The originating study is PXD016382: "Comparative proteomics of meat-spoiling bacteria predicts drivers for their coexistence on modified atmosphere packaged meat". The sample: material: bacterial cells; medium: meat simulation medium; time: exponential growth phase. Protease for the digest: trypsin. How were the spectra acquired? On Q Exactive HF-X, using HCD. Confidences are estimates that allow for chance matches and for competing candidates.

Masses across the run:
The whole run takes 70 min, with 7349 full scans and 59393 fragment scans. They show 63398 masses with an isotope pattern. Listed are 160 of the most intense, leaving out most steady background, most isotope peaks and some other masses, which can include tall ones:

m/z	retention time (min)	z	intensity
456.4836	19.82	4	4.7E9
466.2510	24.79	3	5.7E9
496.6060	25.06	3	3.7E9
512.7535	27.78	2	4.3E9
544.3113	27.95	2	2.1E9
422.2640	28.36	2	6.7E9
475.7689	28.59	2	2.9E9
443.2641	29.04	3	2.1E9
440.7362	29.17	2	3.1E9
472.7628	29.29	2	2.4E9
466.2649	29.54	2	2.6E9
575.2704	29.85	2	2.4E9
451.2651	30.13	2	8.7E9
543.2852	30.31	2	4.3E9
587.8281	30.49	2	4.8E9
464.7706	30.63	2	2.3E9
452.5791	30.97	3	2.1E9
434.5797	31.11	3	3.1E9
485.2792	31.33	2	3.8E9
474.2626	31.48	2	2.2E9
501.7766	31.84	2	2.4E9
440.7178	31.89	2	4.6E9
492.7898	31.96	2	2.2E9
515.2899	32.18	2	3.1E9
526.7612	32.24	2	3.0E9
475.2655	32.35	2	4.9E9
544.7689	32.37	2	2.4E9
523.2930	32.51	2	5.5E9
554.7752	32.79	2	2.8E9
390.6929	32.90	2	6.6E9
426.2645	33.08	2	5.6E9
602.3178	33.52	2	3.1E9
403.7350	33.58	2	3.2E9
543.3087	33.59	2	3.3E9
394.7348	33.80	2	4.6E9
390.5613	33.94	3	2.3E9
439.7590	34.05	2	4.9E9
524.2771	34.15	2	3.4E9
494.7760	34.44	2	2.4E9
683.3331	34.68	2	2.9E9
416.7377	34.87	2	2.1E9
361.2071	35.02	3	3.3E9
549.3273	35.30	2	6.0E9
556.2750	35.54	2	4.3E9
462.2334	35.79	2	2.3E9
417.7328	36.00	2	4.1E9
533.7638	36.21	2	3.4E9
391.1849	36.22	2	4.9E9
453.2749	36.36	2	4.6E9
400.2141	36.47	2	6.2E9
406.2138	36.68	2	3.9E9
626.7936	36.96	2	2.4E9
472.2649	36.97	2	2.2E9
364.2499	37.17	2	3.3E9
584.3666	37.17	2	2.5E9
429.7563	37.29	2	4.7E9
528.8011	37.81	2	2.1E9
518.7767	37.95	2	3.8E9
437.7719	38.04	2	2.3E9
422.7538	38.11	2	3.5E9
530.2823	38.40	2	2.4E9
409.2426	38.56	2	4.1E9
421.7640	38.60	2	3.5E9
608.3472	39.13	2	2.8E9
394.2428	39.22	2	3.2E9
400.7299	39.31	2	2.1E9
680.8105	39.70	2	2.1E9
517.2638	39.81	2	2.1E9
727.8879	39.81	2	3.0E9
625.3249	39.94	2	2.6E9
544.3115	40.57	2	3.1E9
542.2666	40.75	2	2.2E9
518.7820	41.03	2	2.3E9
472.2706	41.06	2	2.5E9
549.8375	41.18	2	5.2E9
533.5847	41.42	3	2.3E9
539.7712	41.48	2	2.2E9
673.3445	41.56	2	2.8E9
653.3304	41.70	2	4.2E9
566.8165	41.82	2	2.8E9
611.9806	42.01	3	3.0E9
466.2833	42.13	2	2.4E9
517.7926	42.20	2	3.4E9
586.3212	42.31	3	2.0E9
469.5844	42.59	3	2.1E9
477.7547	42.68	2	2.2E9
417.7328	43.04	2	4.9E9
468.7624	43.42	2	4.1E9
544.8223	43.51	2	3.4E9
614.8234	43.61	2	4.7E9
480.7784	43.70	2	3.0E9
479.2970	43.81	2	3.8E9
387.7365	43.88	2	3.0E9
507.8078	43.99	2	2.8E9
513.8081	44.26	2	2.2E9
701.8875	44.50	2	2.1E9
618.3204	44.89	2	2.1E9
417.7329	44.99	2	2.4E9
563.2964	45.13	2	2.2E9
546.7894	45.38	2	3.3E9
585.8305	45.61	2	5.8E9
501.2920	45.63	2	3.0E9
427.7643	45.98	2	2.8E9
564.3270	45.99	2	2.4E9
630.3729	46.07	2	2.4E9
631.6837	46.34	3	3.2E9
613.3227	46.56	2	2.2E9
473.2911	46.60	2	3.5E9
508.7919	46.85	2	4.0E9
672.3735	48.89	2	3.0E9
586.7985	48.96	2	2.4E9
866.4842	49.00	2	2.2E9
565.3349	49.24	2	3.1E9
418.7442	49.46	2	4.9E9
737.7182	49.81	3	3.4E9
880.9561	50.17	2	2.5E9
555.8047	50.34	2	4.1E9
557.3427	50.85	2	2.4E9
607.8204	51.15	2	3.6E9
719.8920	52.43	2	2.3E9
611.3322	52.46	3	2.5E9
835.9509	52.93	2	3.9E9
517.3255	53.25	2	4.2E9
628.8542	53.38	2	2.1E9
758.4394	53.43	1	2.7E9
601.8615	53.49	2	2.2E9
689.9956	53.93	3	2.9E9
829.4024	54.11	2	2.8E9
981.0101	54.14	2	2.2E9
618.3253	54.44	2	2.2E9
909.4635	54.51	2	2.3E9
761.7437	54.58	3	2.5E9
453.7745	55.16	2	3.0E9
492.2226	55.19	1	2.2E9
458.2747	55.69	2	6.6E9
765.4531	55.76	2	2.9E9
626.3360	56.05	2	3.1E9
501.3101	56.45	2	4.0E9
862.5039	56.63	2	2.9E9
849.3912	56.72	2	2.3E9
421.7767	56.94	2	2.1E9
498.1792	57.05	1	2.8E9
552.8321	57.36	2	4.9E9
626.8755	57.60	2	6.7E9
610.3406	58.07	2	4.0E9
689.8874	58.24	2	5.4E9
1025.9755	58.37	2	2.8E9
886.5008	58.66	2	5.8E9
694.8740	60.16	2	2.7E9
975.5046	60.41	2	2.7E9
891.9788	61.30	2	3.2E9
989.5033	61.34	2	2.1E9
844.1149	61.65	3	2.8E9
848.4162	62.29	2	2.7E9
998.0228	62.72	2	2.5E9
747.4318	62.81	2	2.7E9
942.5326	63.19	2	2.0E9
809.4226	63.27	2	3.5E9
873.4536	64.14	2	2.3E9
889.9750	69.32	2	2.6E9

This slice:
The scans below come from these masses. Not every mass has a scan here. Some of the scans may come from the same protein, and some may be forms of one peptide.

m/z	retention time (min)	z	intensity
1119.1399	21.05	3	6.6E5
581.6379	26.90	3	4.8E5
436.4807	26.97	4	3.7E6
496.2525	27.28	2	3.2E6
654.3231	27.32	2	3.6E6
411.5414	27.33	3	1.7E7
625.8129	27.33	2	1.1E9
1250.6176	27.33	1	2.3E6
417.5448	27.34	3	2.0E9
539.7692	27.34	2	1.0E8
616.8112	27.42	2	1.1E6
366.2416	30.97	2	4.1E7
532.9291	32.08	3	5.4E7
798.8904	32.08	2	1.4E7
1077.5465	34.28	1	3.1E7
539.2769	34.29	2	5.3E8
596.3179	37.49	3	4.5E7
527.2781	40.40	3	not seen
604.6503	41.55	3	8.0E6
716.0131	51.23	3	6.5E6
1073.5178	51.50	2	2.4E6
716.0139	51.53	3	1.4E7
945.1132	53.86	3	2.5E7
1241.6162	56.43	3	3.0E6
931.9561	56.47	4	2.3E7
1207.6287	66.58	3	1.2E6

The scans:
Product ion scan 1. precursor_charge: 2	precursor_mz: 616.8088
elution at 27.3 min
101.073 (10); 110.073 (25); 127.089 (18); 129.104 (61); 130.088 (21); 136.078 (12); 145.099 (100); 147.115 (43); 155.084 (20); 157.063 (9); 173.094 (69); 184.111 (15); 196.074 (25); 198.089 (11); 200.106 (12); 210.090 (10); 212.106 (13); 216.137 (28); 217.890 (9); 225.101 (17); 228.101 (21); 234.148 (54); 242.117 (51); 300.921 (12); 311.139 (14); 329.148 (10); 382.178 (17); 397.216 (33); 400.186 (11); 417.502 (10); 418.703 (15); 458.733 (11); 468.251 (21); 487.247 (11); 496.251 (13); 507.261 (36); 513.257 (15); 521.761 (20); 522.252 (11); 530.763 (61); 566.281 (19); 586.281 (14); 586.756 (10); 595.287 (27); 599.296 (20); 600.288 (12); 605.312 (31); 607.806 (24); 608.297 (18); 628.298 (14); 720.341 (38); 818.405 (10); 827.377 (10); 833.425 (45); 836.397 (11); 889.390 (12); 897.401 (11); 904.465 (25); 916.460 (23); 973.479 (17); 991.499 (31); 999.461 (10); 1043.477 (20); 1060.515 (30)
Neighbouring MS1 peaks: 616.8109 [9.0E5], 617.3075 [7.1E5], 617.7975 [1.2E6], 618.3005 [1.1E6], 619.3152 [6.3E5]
Rank 1: TASS(-h2o)AIDHAYSK, uncertain; or TAS(-h2o)SAIDHAYSK, uncertain
Protein: Small ribosomal subunit protein bS20 (rpsT, A0A9Q3SU97)
Annotated peaks (best match): 110.073 (imm H), 129.104 (y1-H2O), 130.088 (y1-NH3), 136.078 (imm Y), 145.099 (a2), 147.115 (y1), 155.084 (b2-H2O), 157.063 (internal SS(-h2o)), 173.094 (b2), 210.090 (internal ASS(-h2o)-H2O), 216.137 (y2-H2O), 228.101 (internal ASS(-h2o)), 234.148 (y2), 242.117 (b3-H2O), 311.139 (b4-H2O), 329.148 (b4), 382.178 (b5-H2O), 397.216 (y3), 400.186 (b5), 418.703 (b9++), 468.251 (y4), 487.247 (y9++), 521.761 (y10-H2O++), 522.252 (y10-NH3++), 530.763 (y10++), 566.281 (y11++), 605.312 (y5), 607.806 (p-H2O++), 608.297 (p-NH3++), 628.298 (b7), 720.341 (y6), 833.425 (y7), 836.397 (b9), 904.465 (y8), 973.479 (y9), 999.461 (b10), 1043.477 (y10-NH3), 1060.515 (y10)

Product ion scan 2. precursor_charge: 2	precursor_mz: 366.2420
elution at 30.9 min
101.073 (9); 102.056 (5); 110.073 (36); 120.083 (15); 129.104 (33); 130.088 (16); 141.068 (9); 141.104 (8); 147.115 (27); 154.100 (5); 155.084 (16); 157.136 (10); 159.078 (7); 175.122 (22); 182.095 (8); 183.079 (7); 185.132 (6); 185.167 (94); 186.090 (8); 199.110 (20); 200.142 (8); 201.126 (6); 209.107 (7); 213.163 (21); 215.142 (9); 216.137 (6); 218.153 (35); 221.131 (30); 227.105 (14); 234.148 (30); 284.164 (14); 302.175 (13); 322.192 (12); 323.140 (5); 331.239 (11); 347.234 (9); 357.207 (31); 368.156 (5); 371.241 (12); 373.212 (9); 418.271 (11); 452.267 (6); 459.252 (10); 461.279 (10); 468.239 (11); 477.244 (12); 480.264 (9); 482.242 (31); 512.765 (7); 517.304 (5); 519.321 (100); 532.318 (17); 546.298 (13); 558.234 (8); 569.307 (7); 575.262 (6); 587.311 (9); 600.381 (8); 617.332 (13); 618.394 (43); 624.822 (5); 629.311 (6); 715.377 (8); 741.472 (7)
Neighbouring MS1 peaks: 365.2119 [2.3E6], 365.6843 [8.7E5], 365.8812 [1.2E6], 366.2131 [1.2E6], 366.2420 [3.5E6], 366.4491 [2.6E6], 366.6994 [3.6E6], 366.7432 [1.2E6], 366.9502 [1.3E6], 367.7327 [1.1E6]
Rank 1: IVTSIAK, secure
Protein: Beta-ketoacyl-[acyl-carrier-protein] synthase III (fabH, A0A9Q3SWI9)
Annotated peaks: 129.104 (y1-H2O), 130.088 (y1-NH3), 147.115 (y1), 185.167 (a2), 200.142 (y2-H2O), 201.126 (y2-NH3), 213.163 (b2), 218.153 (y2), 284.164 (internal TSI-H2O), 302.175 (internal TSI), 331.239 (y3), 373.212 (internal TSIA), 418.271 (y4), 519.321 (y5), 600.381 (y6-H2O), 618.394 (y6)

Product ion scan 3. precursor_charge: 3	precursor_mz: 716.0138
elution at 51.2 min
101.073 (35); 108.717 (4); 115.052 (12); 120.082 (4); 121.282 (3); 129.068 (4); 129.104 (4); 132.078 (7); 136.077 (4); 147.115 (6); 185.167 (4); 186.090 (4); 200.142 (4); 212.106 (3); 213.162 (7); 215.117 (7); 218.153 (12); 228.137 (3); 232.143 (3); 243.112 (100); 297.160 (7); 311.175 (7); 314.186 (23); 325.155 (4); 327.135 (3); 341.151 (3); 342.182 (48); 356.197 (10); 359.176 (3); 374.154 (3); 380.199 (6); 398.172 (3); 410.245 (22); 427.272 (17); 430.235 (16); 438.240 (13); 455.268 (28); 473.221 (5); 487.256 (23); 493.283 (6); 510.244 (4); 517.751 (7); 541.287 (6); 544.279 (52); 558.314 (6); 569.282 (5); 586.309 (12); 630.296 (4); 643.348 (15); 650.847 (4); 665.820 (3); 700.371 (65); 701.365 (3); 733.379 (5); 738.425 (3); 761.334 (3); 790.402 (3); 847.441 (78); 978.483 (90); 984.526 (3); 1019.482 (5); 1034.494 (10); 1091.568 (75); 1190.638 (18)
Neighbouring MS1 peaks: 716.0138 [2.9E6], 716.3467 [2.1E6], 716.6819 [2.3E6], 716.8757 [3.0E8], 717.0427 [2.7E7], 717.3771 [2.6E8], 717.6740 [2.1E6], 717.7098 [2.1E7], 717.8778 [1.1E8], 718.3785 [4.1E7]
Rank 1: unassigned

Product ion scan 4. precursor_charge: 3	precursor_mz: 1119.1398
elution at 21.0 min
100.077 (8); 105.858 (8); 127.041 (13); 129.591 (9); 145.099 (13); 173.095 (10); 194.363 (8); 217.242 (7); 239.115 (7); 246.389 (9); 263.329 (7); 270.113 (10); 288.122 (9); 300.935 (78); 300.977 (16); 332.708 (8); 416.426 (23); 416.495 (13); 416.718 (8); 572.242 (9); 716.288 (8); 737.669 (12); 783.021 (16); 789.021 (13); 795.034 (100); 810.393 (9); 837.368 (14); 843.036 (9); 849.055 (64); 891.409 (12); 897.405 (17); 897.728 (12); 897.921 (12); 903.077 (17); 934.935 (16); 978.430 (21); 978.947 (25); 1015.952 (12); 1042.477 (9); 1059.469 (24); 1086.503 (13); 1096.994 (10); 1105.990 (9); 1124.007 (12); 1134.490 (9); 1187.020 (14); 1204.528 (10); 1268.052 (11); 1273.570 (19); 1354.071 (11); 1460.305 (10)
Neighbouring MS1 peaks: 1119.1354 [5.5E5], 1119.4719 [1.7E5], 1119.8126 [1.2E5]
Rank 1: unidentified

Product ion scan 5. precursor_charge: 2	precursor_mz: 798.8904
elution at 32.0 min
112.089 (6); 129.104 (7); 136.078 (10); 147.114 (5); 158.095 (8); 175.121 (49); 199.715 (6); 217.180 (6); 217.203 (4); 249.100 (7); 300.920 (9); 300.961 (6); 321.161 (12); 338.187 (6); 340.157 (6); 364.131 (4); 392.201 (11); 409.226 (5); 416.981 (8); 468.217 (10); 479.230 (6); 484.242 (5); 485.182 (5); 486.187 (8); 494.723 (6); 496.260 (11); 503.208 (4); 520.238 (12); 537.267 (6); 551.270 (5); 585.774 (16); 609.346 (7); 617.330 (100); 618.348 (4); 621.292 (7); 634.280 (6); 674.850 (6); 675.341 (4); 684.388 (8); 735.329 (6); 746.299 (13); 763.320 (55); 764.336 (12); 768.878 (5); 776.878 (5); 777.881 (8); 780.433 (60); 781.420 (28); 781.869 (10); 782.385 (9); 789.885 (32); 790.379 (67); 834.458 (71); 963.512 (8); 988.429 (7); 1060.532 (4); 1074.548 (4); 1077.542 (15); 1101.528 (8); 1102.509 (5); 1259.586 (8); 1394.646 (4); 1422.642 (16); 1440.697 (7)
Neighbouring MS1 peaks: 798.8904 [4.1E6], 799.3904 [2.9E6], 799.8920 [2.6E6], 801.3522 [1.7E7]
Rank 1: (pyro)-QHDRNEPQLSAYR, secure
Protein: Small ribosomal subunit protein bS20 (rpsT, A0A9Q3SU97)
Annotated peaks: 112.089 (imm R-NH3), 136.078 (imm Y), 158.095 (y1-NH3), 175.121 (y1), 249.100 (b2), 321.161 (y2-NH3), 338.187 (y2), 364.131 (b3), 392.201 (y3-NH3), 409.226 (y3), 479.230 (y4-NH3), 494.723 (b8++), 496.260 (y4), 503.208 (b4-NH3), 520.238 (b4), 551.270 (b9++), 585.774 (b10-H2O++), 609.346 (y5), 617.330 (y10++), 621.292 (b11-H2O++), 634.280 (b5), 674.850 (y11++), 735.329 (a6), 746.299 (b6-NH3), 763.320 (b6), 789.885 (p-H2O++), 790.379 (p-NH3++), 834.458 (y7), 963.512 (y8), 988.429 (b8), 1060.532 (y9-NH3), 1077.542 (y9), 1101.528 (b9), 1259.586 (b11), 1422.642 (b12)

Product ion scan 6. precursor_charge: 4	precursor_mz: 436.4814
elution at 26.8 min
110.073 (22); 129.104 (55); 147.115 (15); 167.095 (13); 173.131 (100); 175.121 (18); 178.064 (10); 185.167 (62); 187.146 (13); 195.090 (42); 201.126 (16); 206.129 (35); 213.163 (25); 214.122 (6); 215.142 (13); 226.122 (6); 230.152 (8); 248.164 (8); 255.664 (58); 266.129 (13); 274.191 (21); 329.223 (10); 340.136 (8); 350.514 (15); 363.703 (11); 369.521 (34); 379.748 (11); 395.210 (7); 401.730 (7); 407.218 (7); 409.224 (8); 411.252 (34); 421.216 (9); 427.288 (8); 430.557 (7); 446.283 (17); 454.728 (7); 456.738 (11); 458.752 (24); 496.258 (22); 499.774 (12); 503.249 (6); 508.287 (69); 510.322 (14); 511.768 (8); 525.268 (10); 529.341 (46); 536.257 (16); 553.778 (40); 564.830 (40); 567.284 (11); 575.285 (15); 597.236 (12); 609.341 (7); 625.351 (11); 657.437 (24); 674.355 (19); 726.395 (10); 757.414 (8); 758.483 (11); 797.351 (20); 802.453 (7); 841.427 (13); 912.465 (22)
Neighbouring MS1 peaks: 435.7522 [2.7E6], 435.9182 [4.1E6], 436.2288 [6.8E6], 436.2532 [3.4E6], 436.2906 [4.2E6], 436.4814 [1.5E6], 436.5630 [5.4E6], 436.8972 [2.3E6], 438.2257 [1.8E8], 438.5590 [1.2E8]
Rank 1: KQHDRNEPQLSAYR as its M+1 isotope, probable
Protein: Small ribosomal subunit protein bS20 (rpsT, A0A9Q3SU97)
Annotated peaks: 110.073 (imm H), 175.121 (y1), 409.224 (y3), 454.728 (b7++), 496.258 (y4), 503.249 (b8++), 567.284 (b9++), 609.341 (y5)

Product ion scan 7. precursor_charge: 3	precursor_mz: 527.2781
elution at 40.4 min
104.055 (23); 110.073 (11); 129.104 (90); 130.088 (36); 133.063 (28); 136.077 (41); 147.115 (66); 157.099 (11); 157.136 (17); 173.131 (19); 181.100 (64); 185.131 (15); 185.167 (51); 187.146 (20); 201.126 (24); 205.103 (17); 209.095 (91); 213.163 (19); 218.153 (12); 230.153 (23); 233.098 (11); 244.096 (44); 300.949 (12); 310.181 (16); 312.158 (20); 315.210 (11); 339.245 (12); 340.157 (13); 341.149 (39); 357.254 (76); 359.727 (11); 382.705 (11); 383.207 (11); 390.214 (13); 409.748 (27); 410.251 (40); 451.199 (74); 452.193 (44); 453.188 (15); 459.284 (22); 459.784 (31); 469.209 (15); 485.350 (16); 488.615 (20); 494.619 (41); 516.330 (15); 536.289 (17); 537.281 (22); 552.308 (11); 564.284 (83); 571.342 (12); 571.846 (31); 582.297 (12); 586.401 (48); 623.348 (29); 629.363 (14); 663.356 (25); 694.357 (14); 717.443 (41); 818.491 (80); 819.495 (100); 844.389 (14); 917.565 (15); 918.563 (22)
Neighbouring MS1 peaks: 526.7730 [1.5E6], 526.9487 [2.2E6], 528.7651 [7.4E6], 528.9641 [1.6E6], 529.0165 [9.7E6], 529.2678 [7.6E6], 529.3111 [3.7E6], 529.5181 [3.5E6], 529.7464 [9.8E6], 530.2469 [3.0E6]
Rank 1: KASAAGEDNLAELYK, probable
Protein: Small ribosomal subunit protein bS20 (rpsT, A0A9Q3SU97)
Annotated peaks: 129.104 (y1-H2O), 130.088 (y1-NH3), 136.077 (imm Y), 147.115 (y1), 310.181 (y2), 552.308 (y4), 623.348 (y5), 844.389 (b9)

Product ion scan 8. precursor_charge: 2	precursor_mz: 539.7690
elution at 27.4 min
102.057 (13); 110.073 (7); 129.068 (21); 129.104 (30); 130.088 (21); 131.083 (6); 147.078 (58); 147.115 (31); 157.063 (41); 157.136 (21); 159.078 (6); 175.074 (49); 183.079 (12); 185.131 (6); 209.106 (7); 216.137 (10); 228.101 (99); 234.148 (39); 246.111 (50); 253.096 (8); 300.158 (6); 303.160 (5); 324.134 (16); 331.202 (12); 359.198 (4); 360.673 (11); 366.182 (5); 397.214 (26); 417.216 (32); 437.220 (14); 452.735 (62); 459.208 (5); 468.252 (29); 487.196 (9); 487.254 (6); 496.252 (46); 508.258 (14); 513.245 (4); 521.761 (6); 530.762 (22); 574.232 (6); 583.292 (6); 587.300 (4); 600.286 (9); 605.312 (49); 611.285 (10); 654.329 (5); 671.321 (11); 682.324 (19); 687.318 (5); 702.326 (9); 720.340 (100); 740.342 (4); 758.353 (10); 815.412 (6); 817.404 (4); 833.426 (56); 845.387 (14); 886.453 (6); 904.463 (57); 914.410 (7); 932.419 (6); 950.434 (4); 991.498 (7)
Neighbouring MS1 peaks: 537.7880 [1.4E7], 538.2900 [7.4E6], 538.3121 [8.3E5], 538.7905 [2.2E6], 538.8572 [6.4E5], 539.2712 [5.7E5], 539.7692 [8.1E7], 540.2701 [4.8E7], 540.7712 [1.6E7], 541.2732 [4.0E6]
Rank 1: SSAIDHAYSK, secure
Protein: Small ribosomal subunit protein bS20 (rpsT, A0A9Q3SU97)
Annotated peaks: 110.073 (imm H), 129.104 (y1-H2O), 130.088 (y1-NH3), 131.083 (internal SA-CO), 147.078 (a2), 147.115 (y1), 157.063 (b2-H2O), 157.136 (internal AI-CO), 159.078 (internal SA), 175.074 (b2), 185.131 (internal AI), 209.106 (internal HA), 216.137 (y2-H2O), 228.101 (b3-H2O), 234.148 (y2), 246.111 (b3), 253.096 (internal DH), 300.158 (internal AID), 303.160 (y5++), 324.134 (internal DHA), 331.202 (a4), 359.198 (b4), 360.673 (y6++), 366.182 (internal IDH), 397.214 (y3), 417.216 (y7++), 437.220 (internal AIDH), 452.735 (y8++), 459.208 (internal HAYS), 468.252 (y4), 487.196 (internal DHAY), 496.252 (y9++), 530.762 (p-H2O++), 583.292 (a6), 587.300 (y5-H2O), 605.312 (y5), 611.285 (b6), 654.329 (a7), 682.324 (b7), 702.326 (y6-H2O), 720.340 (y6), 815.412 (y7-H2O), 833.426 (y7), 845.387 (b8), 886.453 (y8-H2O), 904.463 (y8), 914.410 (b9-H2O), 932.419 (b9), 991.498 (y9)

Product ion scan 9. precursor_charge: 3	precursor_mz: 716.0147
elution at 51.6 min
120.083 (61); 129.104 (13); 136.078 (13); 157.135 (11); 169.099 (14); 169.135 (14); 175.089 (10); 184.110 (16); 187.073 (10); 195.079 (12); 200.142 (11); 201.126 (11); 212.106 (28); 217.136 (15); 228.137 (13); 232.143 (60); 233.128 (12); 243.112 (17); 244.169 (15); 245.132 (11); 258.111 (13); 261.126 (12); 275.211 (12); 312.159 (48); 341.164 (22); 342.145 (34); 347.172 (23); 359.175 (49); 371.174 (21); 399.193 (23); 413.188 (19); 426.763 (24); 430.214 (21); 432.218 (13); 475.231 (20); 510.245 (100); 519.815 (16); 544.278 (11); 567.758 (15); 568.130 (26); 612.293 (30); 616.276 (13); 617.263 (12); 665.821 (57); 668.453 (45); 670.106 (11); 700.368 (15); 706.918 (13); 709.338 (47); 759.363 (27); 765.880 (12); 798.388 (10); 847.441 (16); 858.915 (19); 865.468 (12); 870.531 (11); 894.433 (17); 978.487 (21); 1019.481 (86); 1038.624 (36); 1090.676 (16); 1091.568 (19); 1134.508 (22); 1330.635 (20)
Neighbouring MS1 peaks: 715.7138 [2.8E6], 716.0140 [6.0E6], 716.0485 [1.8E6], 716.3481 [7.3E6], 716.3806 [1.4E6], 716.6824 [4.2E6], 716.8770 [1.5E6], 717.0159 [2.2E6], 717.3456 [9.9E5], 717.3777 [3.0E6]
Rank 1: NPFAGEISPVDPYFHQN(deam)GR, secure
Protein: Beta-ketoacyl-[acyl-carrier-protein] synthase III (fabH, A0A9Q3SWI9)
Annotated peaks: 120.083 (imm F), 136.078 (imm Y), 184.110 (a2), 187.073 (internal GE), 195.079 (b2-NH3), 201.126 (internal IS), 212.106 (b2), 217.136 (internal PF-CO), 232.143 (y2), 245.132 (internal PF), 258.111 (internal AGE), 261.126 (internal PY), 312.159 (internal PVD), 341.164 (b3-H2O), 347.172 (y3), 359.175 (b3), 399.193 (internal SPVD), 413.188 (b4-NH3), 430.214 (b4), 475.231 (y4), 510.245 (y8++), 567.758 (y9++), 612.293 (y5), 616.276 (b6), 665.821 (y11++), 709.338 (y12++), 759.363 (y6), 765.880 (y13++), 798.388 (b8-H2O), 858.915 (y15++), 894.433 (y16++), 1019.481 (y8), 1134.508 (y9), 1330.635 (y11)

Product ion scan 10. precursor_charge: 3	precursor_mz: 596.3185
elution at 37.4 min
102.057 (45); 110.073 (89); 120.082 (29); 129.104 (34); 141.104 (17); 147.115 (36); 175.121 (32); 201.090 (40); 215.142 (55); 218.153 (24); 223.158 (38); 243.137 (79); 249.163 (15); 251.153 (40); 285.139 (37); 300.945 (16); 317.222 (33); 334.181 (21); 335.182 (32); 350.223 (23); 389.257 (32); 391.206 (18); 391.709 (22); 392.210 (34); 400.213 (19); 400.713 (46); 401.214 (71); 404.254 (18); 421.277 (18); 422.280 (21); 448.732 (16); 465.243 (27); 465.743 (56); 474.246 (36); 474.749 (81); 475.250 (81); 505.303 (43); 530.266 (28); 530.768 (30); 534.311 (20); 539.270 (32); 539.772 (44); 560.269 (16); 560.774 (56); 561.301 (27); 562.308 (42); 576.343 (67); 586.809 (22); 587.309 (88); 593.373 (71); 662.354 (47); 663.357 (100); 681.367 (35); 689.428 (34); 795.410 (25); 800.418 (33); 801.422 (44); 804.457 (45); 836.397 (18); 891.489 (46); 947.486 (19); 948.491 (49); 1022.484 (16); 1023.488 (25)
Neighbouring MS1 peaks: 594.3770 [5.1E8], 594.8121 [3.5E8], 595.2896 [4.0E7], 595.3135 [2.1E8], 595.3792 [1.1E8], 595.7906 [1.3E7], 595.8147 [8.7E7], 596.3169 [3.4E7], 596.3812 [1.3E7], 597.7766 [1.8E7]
Rank 1: HIVTTENTSDLATSVAK, secure
Protein: Beta-ketoacyl-[acyl-carrier-protein] synthase III (fabH, A0A9Q3SWI9)
Annotated peaks: 102.057 (imm E), 110.073 (imm H), 129.104 (y1-H2O), 147.115 (y1), 218.153 (y2), 223.158 (a2), 251.153 (b2), 317.222 (y3), 350.223 (b3), 404.254 (y4), 448.732 (b8++), 505.303 (y5), 534.311 (b5-H2O), 576.343 (y6), 663.357 (b6-H2O), 681.367 (b6), 689.428 (y7), 795.410 (b7), 804.457 (y8), 891.489 (y9)

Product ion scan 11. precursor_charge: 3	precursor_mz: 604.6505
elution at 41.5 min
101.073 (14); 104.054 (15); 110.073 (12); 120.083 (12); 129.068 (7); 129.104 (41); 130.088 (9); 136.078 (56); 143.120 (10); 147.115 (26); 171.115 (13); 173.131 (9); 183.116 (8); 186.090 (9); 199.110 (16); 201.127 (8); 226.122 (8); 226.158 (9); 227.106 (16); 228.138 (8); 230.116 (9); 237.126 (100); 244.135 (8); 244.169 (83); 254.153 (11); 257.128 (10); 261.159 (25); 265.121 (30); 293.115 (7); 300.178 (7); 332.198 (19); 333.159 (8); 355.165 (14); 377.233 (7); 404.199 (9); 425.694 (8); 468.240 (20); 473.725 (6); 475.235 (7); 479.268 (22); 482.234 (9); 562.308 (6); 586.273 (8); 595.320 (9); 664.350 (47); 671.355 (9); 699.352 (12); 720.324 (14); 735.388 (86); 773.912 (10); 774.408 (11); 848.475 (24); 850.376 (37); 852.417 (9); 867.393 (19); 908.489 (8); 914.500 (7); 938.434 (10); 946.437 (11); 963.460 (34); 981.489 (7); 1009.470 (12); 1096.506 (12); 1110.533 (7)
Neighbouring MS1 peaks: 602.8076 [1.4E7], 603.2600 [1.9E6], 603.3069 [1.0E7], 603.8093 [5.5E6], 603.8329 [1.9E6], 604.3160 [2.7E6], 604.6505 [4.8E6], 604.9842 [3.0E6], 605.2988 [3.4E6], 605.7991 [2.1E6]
Rank 1: TYGNKGDNLLAGQFANK as its M+1 isotope, secure
Protein: Beta-ketoacyl-[acyl-carrier-protein] synthase III (fabH, A0A9Q3SWI9)
Annotated peaks: 101.073 (imm Q), 120.083 (imm F), 129.068 (internal AG), 129.104 (y1-H2O), 130.088 (y1-NH3), 136.078 (imm Y), 147.115 (y1), 186.090 (internal GQ), 228.138 (internal NL), 237.126 (a2), 244.135 (y2-NH3), 257.128 (internal AGQ), 261.159 (y2), 265.121 (b2), 332.198 (y3), 333.159 (internal GQF), 404.199 (internal AGQF), 425.694 (b8++), 473.725 (b9-NH3++), 479.268 (y4), 482.234 (b9++), 664.350 (y6), 735.388 (y7), 773.912 (y15++), 774.408 (y15++ M+1), 848.475 (y8), 850.376 (b8), 946.437 (b9-NH3), 963.460 (b9)

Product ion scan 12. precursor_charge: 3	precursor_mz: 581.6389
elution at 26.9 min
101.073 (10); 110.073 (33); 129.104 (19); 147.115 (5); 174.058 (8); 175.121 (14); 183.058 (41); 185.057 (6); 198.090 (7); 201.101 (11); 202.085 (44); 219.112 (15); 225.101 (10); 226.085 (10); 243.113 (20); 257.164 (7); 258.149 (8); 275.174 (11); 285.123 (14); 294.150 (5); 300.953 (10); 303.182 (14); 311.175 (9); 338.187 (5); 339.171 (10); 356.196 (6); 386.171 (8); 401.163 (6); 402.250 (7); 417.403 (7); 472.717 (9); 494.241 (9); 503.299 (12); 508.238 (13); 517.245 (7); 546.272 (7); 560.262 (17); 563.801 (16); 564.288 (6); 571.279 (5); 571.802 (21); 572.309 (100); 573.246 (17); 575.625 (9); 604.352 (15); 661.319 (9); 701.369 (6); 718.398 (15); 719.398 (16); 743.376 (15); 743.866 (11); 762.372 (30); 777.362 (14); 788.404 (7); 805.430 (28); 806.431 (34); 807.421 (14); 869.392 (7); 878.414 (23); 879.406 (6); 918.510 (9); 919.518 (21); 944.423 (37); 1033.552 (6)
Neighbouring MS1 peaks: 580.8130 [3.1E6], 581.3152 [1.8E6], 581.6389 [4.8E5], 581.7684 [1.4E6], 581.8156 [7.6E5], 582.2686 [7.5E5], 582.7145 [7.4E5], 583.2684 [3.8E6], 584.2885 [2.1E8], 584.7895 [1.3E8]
Rank 1: no peptide assigned

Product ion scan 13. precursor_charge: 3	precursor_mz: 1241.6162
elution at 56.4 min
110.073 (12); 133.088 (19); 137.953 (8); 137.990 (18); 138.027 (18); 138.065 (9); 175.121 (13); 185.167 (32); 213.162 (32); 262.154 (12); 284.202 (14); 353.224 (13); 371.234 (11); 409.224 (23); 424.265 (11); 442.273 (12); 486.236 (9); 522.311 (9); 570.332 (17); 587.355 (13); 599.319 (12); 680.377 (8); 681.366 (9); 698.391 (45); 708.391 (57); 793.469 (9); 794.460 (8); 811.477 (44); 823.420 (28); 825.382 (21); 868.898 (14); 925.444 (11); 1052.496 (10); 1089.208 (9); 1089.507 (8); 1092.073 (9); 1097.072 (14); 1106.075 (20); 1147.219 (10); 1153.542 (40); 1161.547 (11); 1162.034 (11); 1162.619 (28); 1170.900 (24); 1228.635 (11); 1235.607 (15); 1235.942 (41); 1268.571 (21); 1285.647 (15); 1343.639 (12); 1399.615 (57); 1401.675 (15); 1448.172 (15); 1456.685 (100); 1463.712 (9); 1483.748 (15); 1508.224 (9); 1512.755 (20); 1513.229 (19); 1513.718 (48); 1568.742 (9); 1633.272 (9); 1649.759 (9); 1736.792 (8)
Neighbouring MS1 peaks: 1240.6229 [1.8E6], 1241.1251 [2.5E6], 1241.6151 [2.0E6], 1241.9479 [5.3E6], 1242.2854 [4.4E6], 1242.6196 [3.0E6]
Rank 1: IVASAQQLPEHQVTNQELSHIMDTNDDWIFSR, secure
Protein: Beta-ketoacyl-[acyl-carrier-protein] synthase III (fabH, A0A9Q3SWI9)
Annotated peaks: 110.073 (imm H), 175.121 (y1), 185.167 (a2), 213.162 (b2), 262.154 (y2), 284.202 (b3), 353.224 (b4-H2O), 371.234 (b4), 409.224 (y3), 424.265 (b5-H2O), 442.273 (b5), 522.311 (y4), 570.332 (b6), 680.377 (b7-H2O), 681.366 (b7-NH3), 698.391 (b7), 708.391 (y5), 793.469 (b8-H2O), 811.477 (b8), 823.420 (y6), 825.382 (y13++), 868.898 (y14++), 925.444 (y15++), 1052.496 (y8), 1097.072 (b20-H2O++), 1106.075 (b20++), 1147.219 (y29+++), 1153.542 (y9), 1161.547 (y19++), 1162.619 (b21++), 1170.900 (y30+++), 1235.607 (p-H2O+++), 1235.942 (p-NH3+++), 1268.571 (y10), 1285.647 (b23++), 1343.639 (y22++), 1399.615 (y11), 1448.172 (y24-NH3++), 1456.685 (y24++), 1508.224 (b27++), 1513.229 (y25++), 1513.718 (y25++ M+1), 1568.742 (y26-NH3++), 1649.759 (y13), 1736.792 (y14)

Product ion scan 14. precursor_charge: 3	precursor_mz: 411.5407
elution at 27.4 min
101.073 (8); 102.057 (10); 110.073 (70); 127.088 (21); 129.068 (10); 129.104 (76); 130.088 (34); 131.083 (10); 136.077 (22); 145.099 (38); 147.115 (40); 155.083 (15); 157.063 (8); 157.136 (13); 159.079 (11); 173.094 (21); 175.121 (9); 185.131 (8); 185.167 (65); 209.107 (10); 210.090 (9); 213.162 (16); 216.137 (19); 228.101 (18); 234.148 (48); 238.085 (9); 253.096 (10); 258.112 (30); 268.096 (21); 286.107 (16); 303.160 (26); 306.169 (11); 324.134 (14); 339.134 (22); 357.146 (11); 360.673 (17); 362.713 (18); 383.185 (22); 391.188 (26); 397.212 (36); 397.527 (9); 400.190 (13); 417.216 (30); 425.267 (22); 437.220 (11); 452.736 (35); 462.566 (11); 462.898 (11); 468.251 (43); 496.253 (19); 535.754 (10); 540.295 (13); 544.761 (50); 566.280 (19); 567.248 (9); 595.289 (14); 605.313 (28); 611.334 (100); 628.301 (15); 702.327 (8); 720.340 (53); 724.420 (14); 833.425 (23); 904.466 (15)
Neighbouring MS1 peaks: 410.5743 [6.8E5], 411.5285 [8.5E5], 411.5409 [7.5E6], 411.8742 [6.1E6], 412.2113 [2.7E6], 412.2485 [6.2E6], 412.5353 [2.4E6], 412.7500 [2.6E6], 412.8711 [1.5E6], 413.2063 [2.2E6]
Against scan 8, the neutral mass is about 154.08 Da heavier. The two peak together, so the shorter may have broken off the longer in the ion source. Shared peaks include scan 8's y5++, y6, y6++, y7, y7++, y8, y8++ and y9++. Shifted by that mass: that scan's b3 to 400.190 (b5 here).
Rank 1: TAS(-h2o)SAIDHAYSK, favoured; or TASS(-h2o)AIDHAYSK, outside chance
Protein: Small ribosomal subunit protein bS20 (rpsT, A0A9Q3SU97)
Annotated peaks (best match): 110.073 (imm H), 129.068 (internal S(-h2o)S-CO), 129.104 (y1-H2O), 130.088 (y1-NH3), 131.083 (internal SA-CO), 136.077 (imm Y), 145.099 (a2), 147.115 (y1), 155.083 (b2-H2O), 157.063 (internal S(-h2o)S), 157.136 (internal AI-CO), 159.079 (internal SA), 173.094 (b2), 185.131 (internal AI), 209.107 (internal HA), 210.090 (internal AS(-h2o)S-H2O), 216.137 (y2-H2O), 228.101 (internal AS(-h2o)S), 234.148 (y2), 253.096 (internal DH), 303.160 (y5++), 324.134 (internal DHA), 360.673 (y6++), 383.185 (b8++), 397.212 (y3), 400.190 (b5), 417.216 (y7++), 437.220 (internal AIDH), 452.736 (y8++), 468.251 (y4), 496.253 (y9++), 566.280 (y11++), 605.313 (y5), 628.301 (b7), 702.327 (y6-H2O), 720.340 (y6), 833.425 (y7), 904.466 (y8)

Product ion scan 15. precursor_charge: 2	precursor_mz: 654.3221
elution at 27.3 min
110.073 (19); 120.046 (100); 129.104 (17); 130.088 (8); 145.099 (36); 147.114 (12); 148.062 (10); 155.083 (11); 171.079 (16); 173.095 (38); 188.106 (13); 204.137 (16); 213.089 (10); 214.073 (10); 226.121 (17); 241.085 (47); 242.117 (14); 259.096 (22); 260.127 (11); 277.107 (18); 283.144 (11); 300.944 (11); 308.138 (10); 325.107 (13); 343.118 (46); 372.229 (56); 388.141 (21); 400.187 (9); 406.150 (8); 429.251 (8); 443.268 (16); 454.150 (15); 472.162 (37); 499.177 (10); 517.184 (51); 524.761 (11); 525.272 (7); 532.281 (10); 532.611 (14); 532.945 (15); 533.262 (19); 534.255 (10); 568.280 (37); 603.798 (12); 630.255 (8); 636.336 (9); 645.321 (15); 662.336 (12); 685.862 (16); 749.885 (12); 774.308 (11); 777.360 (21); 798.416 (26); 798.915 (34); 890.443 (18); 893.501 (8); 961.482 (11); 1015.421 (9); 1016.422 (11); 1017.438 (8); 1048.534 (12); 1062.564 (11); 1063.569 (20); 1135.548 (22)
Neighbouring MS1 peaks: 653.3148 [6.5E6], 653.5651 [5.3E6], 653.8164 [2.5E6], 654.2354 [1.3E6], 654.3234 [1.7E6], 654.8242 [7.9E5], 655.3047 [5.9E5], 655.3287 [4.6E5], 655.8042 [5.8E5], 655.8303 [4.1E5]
Rank 1: TASSAIDH(cam)AYSK, outside chance
Protein: Small ribosomal subunit protein bS20 (rpsT, A0A9Q3SU97), if the peptide is right
Annotated peaks: 110.073 (imm H), 129.104 (y1-H2O), 130.088 (y1-NH3), 145.099 (a2), 147.114 (y1), 155.083 (b2-H2O), 173.095 (b2), 242.117 (b3-H2O), 260.127 (b3), 400.187 (b5-H2O), 524.761 (y9++), 568.280 (y10++), 603.798 (y11++), 645.321 (p-H2O++), 662.336 (y5), 777.360 (y6), 890.443 (y7), 961.482 (y8), 1135.548 (y10)

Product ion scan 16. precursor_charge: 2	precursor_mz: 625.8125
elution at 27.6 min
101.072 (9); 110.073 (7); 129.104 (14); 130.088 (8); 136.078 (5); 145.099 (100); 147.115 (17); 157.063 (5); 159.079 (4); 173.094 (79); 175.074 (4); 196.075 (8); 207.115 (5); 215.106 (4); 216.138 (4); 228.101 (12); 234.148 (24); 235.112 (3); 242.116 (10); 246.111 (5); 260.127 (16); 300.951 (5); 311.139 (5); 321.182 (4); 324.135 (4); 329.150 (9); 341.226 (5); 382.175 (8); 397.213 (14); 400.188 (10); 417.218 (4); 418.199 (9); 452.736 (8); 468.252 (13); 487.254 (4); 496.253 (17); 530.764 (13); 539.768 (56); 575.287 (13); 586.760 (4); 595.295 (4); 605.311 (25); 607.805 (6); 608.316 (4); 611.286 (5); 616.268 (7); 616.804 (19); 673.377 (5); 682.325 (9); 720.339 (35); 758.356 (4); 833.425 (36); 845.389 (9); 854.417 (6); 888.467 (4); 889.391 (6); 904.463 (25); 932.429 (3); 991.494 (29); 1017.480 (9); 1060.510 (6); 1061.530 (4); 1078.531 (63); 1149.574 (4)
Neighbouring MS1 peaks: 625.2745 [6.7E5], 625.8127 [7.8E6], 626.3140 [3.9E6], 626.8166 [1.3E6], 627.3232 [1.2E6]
Relative to scan 8, the neutral mass is about 172.09 Da heavier. The two peak together, so the shorter may have broken off the longer in the ion source. Recurring here: scan 8's y5, y6, y7, y7++, y8, y8++, y9 and y9++. Shifted by that mass: scan 8's b3 to 418.199 (b5 here), b7 to 854.417 (b9 here), b8 to 1017.480 (b10 here).
Rank 1: TASSAIDHAYSK, secure
Protein: Small ribosomal subunit protein bS20 (rpsT, A0A9Q3SU97)
Annotated peaks: 110.073 (imm H), 129.104 (y1-H2O), 130.088 (y1-NH3), 136.078 (imm Y), 145.099 (a2), 147.115 (y1), 157.063 (internal SS-H2O), 159.079 (internal AS), 173.094 (b2), 175.074 (internal SS), 207.115 (internal AY-CO), 216.138 (y2-H2O), 228.101 (internal ASS-H2O), 234.148 (y2), 235.112 (internal AY), 242.116 (b3-H2O), 246.111 (internal ASS), 260.127 (b3), 324.135 (internal DHA), 329.150 (b4-H2O), 397.213 (y3), 400.188 (b5-H2O), 417.218 (y7++), 418.199 (b5), 452.736 (y8++), 468.252 (y4), 496.253 (y9++), 530.764 (y10-H2O++), 539.768 (y10++), 575.287 (y11++), 605.311 (y5), 616.804 (p-H2O++), 720.339 (y6), 833.425 (y7), 854.417 (b9), 904.463 (y8), 991.494 (y9), 1017.480 (b10), 1060.510 (y10-H2O), 1078.531 (y10), 1149.574 (y11)

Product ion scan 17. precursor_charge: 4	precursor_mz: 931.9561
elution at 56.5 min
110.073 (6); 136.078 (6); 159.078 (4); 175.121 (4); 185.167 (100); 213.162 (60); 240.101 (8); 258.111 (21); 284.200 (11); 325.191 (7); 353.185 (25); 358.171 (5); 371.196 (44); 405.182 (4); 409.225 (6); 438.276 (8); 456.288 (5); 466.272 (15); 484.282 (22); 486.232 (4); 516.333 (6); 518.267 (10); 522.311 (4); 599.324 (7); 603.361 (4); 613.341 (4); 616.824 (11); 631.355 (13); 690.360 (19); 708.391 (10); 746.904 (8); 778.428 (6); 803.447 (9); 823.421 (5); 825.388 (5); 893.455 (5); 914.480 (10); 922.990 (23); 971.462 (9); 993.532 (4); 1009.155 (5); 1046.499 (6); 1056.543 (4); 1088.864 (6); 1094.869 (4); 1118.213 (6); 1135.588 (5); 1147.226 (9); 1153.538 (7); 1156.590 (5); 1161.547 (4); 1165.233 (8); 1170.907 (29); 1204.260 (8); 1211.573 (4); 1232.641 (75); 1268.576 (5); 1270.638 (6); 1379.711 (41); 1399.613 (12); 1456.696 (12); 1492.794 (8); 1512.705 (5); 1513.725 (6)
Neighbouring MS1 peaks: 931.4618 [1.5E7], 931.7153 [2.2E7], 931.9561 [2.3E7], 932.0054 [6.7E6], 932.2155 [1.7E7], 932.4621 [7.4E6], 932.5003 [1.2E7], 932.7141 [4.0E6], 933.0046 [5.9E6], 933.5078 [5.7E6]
Rank 1: IVASAQQLPEHQVTN(deam)QELSHIMDTNDDWIFSR as its M+1 isotope, outside chance; or IVASAQ(deam)QLPEHQVTNQELSHIMDTNDDWIFSR as its M+1 isotope, outside chance; or IVASAQQ(deam)LPEHQVTNQELSHIMDTNDDWIFSR as its M+1 isotope, outside chance; or IVASAQQLPEHQVTNQELSHIMDTNDDWIFSR as its M+2 isotope, outside chance
Protein: Beta-ketoacyl-[acyl-carrier-protein] synthase III (fabH, A0A9Q3SWI9), if the peptide is right
Annotated peaks (best match): 110.073 (imm H), 175.121 (y1), 185.167 (a2), 213.162 (b2), 284.200 (b3), 353.185 (internal QEL-H2O), 371.196 (internal QEL), 409.225 (y3), 522.311 (y4), 708.391 (y5), 823.421 (y6), 825.388 (y13++), 1153.538 (y9), 1204.260 (y31+++), 1211.573 (y20++), 1268.576 (y10), 1399.613 (y11), 1512.705 (y12), 1513.725 (y25++)

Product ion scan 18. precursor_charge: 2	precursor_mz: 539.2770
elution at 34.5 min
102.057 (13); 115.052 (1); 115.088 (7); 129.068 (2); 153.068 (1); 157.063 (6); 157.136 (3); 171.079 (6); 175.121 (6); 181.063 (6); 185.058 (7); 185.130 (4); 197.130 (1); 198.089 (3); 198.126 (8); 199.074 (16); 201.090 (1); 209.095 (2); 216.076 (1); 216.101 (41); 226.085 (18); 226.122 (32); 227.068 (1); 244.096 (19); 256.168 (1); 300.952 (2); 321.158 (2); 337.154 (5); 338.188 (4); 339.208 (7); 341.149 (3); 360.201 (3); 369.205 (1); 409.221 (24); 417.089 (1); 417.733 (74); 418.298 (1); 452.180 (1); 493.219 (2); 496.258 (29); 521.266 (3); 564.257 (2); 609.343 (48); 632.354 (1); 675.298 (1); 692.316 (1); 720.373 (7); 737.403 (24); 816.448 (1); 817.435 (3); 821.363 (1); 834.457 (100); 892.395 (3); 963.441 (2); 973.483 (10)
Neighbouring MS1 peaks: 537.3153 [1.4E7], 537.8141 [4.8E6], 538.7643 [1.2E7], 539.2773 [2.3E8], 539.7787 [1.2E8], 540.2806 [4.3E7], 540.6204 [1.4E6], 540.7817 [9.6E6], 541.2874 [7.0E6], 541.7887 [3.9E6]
Against scan 5, this peptide measures about 519.23 Da lighter. Shared peaks include that scan's y1, y2, y3, y4, y5 and y7. Moved by the same mass: that scan's b6 to 244.096 (b2 here).
Rank 1: NEPQLSAYR, secure
Protein: Small ribosomal subunit protein bS20 (rpsT, A0A9Q3SU97)
Annotated peaks: 102.057 (imm E), 175.121 (y1), 198.126 (internal PQ-CO), 216.101 (a2), 226.085 (b2-H2O), 226.122 (internal PQ), 227.068 (b2-NH3), 244.096 (b2), 321.158 (y2-NH3), 338.188 (y2), 339.208 (internal PQL), 341.149 (b3), 360.201 (y6-H2O++), 369.205 (y6++), 409.221 (y3), 417.733 (y7++), 452.180 (b4-NH3), 496.258 (y4), 609.343 (y5), 720.373 (y6-NH3), 737.403 (y6), 816.448 (y7-H2O), 817.435 (y7-NH3), 834.457 (y7)

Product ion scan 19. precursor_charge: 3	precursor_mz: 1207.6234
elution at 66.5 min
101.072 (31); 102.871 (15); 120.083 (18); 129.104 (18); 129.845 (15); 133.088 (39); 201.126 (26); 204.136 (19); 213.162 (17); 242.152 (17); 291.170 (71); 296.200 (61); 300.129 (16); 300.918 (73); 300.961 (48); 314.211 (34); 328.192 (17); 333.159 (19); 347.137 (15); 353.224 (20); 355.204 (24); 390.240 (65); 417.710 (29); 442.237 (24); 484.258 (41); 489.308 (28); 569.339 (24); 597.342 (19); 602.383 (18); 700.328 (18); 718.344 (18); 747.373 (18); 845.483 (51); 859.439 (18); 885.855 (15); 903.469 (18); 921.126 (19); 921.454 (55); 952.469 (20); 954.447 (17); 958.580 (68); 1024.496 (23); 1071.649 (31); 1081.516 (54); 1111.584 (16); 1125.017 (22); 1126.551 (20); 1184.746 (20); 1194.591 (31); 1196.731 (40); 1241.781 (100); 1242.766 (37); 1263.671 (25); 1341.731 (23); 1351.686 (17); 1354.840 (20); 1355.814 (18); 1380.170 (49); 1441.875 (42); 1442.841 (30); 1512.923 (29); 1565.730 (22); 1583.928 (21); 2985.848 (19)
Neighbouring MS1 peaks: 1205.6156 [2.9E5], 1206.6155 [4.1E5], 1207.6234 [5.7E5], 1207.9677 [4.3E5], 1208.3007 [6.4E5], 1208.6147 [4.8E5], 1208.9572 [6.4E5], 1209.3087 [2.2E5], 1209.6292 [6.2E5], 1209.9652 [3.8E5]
Rank 1: FGQPTDKFPTNMAQN(deam)GNTSAASIGLLLNELVVSGK, favoured; or FGQPTDKFPTNMAQNGN(deam)TSAASIGLLLNELVVSGK, outside chance
Protein: Beta-ketoacyl-[acyl-carrier-protein] synthase III (fabH, A0A9Q3SWI9), if the peptide is right
Annotated peaks (best match): 101.072 (imm Q), 120.083 (imm F), 129.104 (y1-H2O), 204.136 (y2), 291.170 (y3), 333.159 (b3), 390.240 (y4), 442.237 (internal PTDK), 489.308 (y5), 718.344 (b13++), 845.483 (y8), 921.454 (b8), 958.580 (y9), 1071.649 (y10), 1125.017 (b22-H2O++), 1184.746 (y11), 1354.840 (y13), 1380.170 (b27-NH3++), 1441.875 (y14), 1512.923 (y15)

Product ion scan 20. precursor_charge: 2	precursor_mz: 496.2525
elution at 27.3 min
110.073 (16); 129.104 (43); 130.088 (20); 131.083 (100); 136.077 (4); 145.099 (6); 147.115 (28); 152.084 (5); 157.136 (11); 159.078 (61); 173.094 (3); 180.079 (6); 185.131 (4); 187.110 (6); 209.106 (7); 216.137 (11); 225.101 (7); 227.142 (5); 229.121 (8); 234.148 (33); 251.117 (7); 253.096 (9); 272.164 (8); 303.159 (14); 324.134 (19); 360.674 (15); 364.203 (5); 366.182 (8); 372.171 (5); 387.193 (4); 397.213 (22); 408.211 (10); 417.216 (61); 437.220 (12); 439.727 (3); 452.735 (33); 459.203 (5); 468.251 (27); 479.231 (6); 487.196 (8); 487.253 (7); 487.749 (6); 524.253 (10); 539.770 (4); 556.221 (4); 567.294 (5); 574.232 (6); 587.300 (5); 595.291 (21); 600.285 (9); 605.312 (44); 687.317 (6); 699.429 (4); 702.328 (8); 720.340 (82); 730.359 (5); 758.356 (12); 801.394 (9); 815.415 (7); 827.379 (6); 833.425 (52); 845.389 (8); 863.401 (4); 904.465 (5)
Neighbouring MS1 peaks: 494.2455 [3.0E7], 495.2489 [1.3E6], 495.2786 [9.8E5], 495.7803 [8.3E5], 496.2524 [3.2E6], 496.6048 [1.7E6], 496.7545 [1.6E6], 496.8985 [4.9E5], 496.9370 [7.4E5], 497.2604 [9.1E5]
Relative to scan 8, this peptide measures about 87.03 Da lighter. Recurring here: that scan's y5, y5++, y6, y6++, y7, y7++, y8 and y8++. Moved by the same mass: that scan's b3 to 159.078 (b2 here), b4 to 272.164 (b3 here), b6 to 524.253 (b5 here), b7 to 595.291 (b6 here), b8 to 758.356 (b7 here).
Rank 1: SAIDHAYSK, secure
Protein: Small ribosomal subunit protein bS20 (rpsT, A0A9Q3SU97)
Annotated peaks: 110.073 (imm H), 129.104 (y1-H2O), 130.088 (y1-NH3), 131.083 (a2), 136.077 (imm Y), 147.115 (y1), 157.136 (internal AI-CO), 159.078 (b2), 185.131 (internal AI), 209.106 (internal HA), 216.137 (y2-H2O), 225.101 (internal DH-CO), 229.121 (internal ID), 234.148 (y2), 253.096 (internal DH), 272.164 (b3), 303.159 (y5++), 324.134 (internal DHA), 360.674 (y6++), 366.182 (internal IDH), 372.171 (internal HAY), 387.193 (b4), 397.213 (y3), 408.211 (y7-H2O++), 417.216 (y7++), 437.220 (internal AIDH), 452.735 (y8++), 459.203 (internal HAYS), 468.251 (y4), 487.196 (internal DHAY), 524.253 (b5), 567.294 (a6), 587.300 (y5-H2O), 595.291 (b6), 605.312 (y5), 702.328 (y6-H2O), 720.340 (y6), 730.359 (a7), 758.356 (b7), 815.415 (y7-H2O), 827.379 (b8-H2O), 833.425 (y7), 845.389 (b8), 904.465 (y8)

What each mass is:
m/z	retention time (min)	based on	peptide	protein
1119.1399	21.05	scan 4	unassigned	-
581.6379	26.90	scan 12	unassigned	-
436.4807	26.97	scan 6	KQHDRNEPQLSAYR as its M+1 isotope	rpsT
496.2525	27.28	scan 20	SAIDHAYSK	rpsT
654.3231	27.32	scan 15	TASSAIDH(cam)AYSK (only a guess)	rpsT, if the peptide is right
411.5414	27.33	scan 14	TAS(-h2o)SAIDHAYSK (site uncertain)	rpsT
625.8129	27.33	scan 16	TASSAIDHAYSK	rpsT
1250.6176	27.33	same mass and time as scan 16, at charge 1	TASSAIDHAYSK	rpsT
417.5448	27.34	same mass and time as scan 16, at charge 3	TASSAIDHAYSK	rpsT
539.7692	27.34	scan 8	SSAIDHAYSK	rpsT
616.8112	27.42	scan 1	TASS(-h2o)AIDHAYSK (site uncertain)	rpsT
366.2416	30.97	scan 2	IVTSIAK	fabH
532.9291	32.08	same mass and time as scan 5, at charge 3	(pyro)-QHDRNEPQLSAYR	rpsT
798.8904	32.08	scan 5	(pyro)-QHDRNEPQLSAYR	rpsT
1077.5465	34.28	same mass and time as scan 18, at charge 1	NEPQLSAYR	rpsT
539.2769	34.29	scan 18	NEPQLSAYR	rpsT
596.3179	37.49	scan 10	HIVTTENTSDLATSVAK	fabH
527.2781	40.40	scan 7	KASAAGEDNLAELYK	rpsT
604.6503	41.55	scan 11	TYGNKGDNLLAGQFANK as its M+1 isotope	fabH
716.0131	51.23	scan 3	unassigned	-
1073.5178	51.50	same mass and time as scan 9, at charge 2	NPFAGEISPVDPYFHQN(deam)GR	fabH
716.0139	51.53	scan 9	NPFAGEISPVDPYFHQN(deam)GR	fabH
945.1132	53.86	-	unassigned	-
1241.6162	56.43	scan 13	IVASAQQLPEHQVTNQELSHIMDTNDDWIFSR	fabH
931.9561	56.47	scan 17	IVASAQQLPEHQVTN(deam)QELSHIMDTNDDWIFSR as its M+1 isotope (only a guess)	fabH, if the peptide is right
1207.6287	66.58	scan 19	FGQPTDKFPTNMAQN(deam)GNTSAASIGLLLNELVVSGK (uncertain)	fabH, if the peptide is right

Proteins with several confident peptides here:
- Scans 1, 5, 6, 7, 8, 14, 16, 18 and 20: 7 peptides of Small ribosomal subunit protein bS20 (rpsT, A0A9Q3SU97). These scans cover residues 16-29 and 37-63 of its 83 residues. Scan 15 may belong here too.
- Scans 2, 9, 10, 11 and 13: 5 peptides of Beta-ketoacyl-[acyl-carrier-protein] synthase III (fabH, A0A9Q3SWI9). These scans cover residues 6-37, 44-60, 181-216 and 256-262 of its 323 residues. Scans 17 and 19 may belong here too.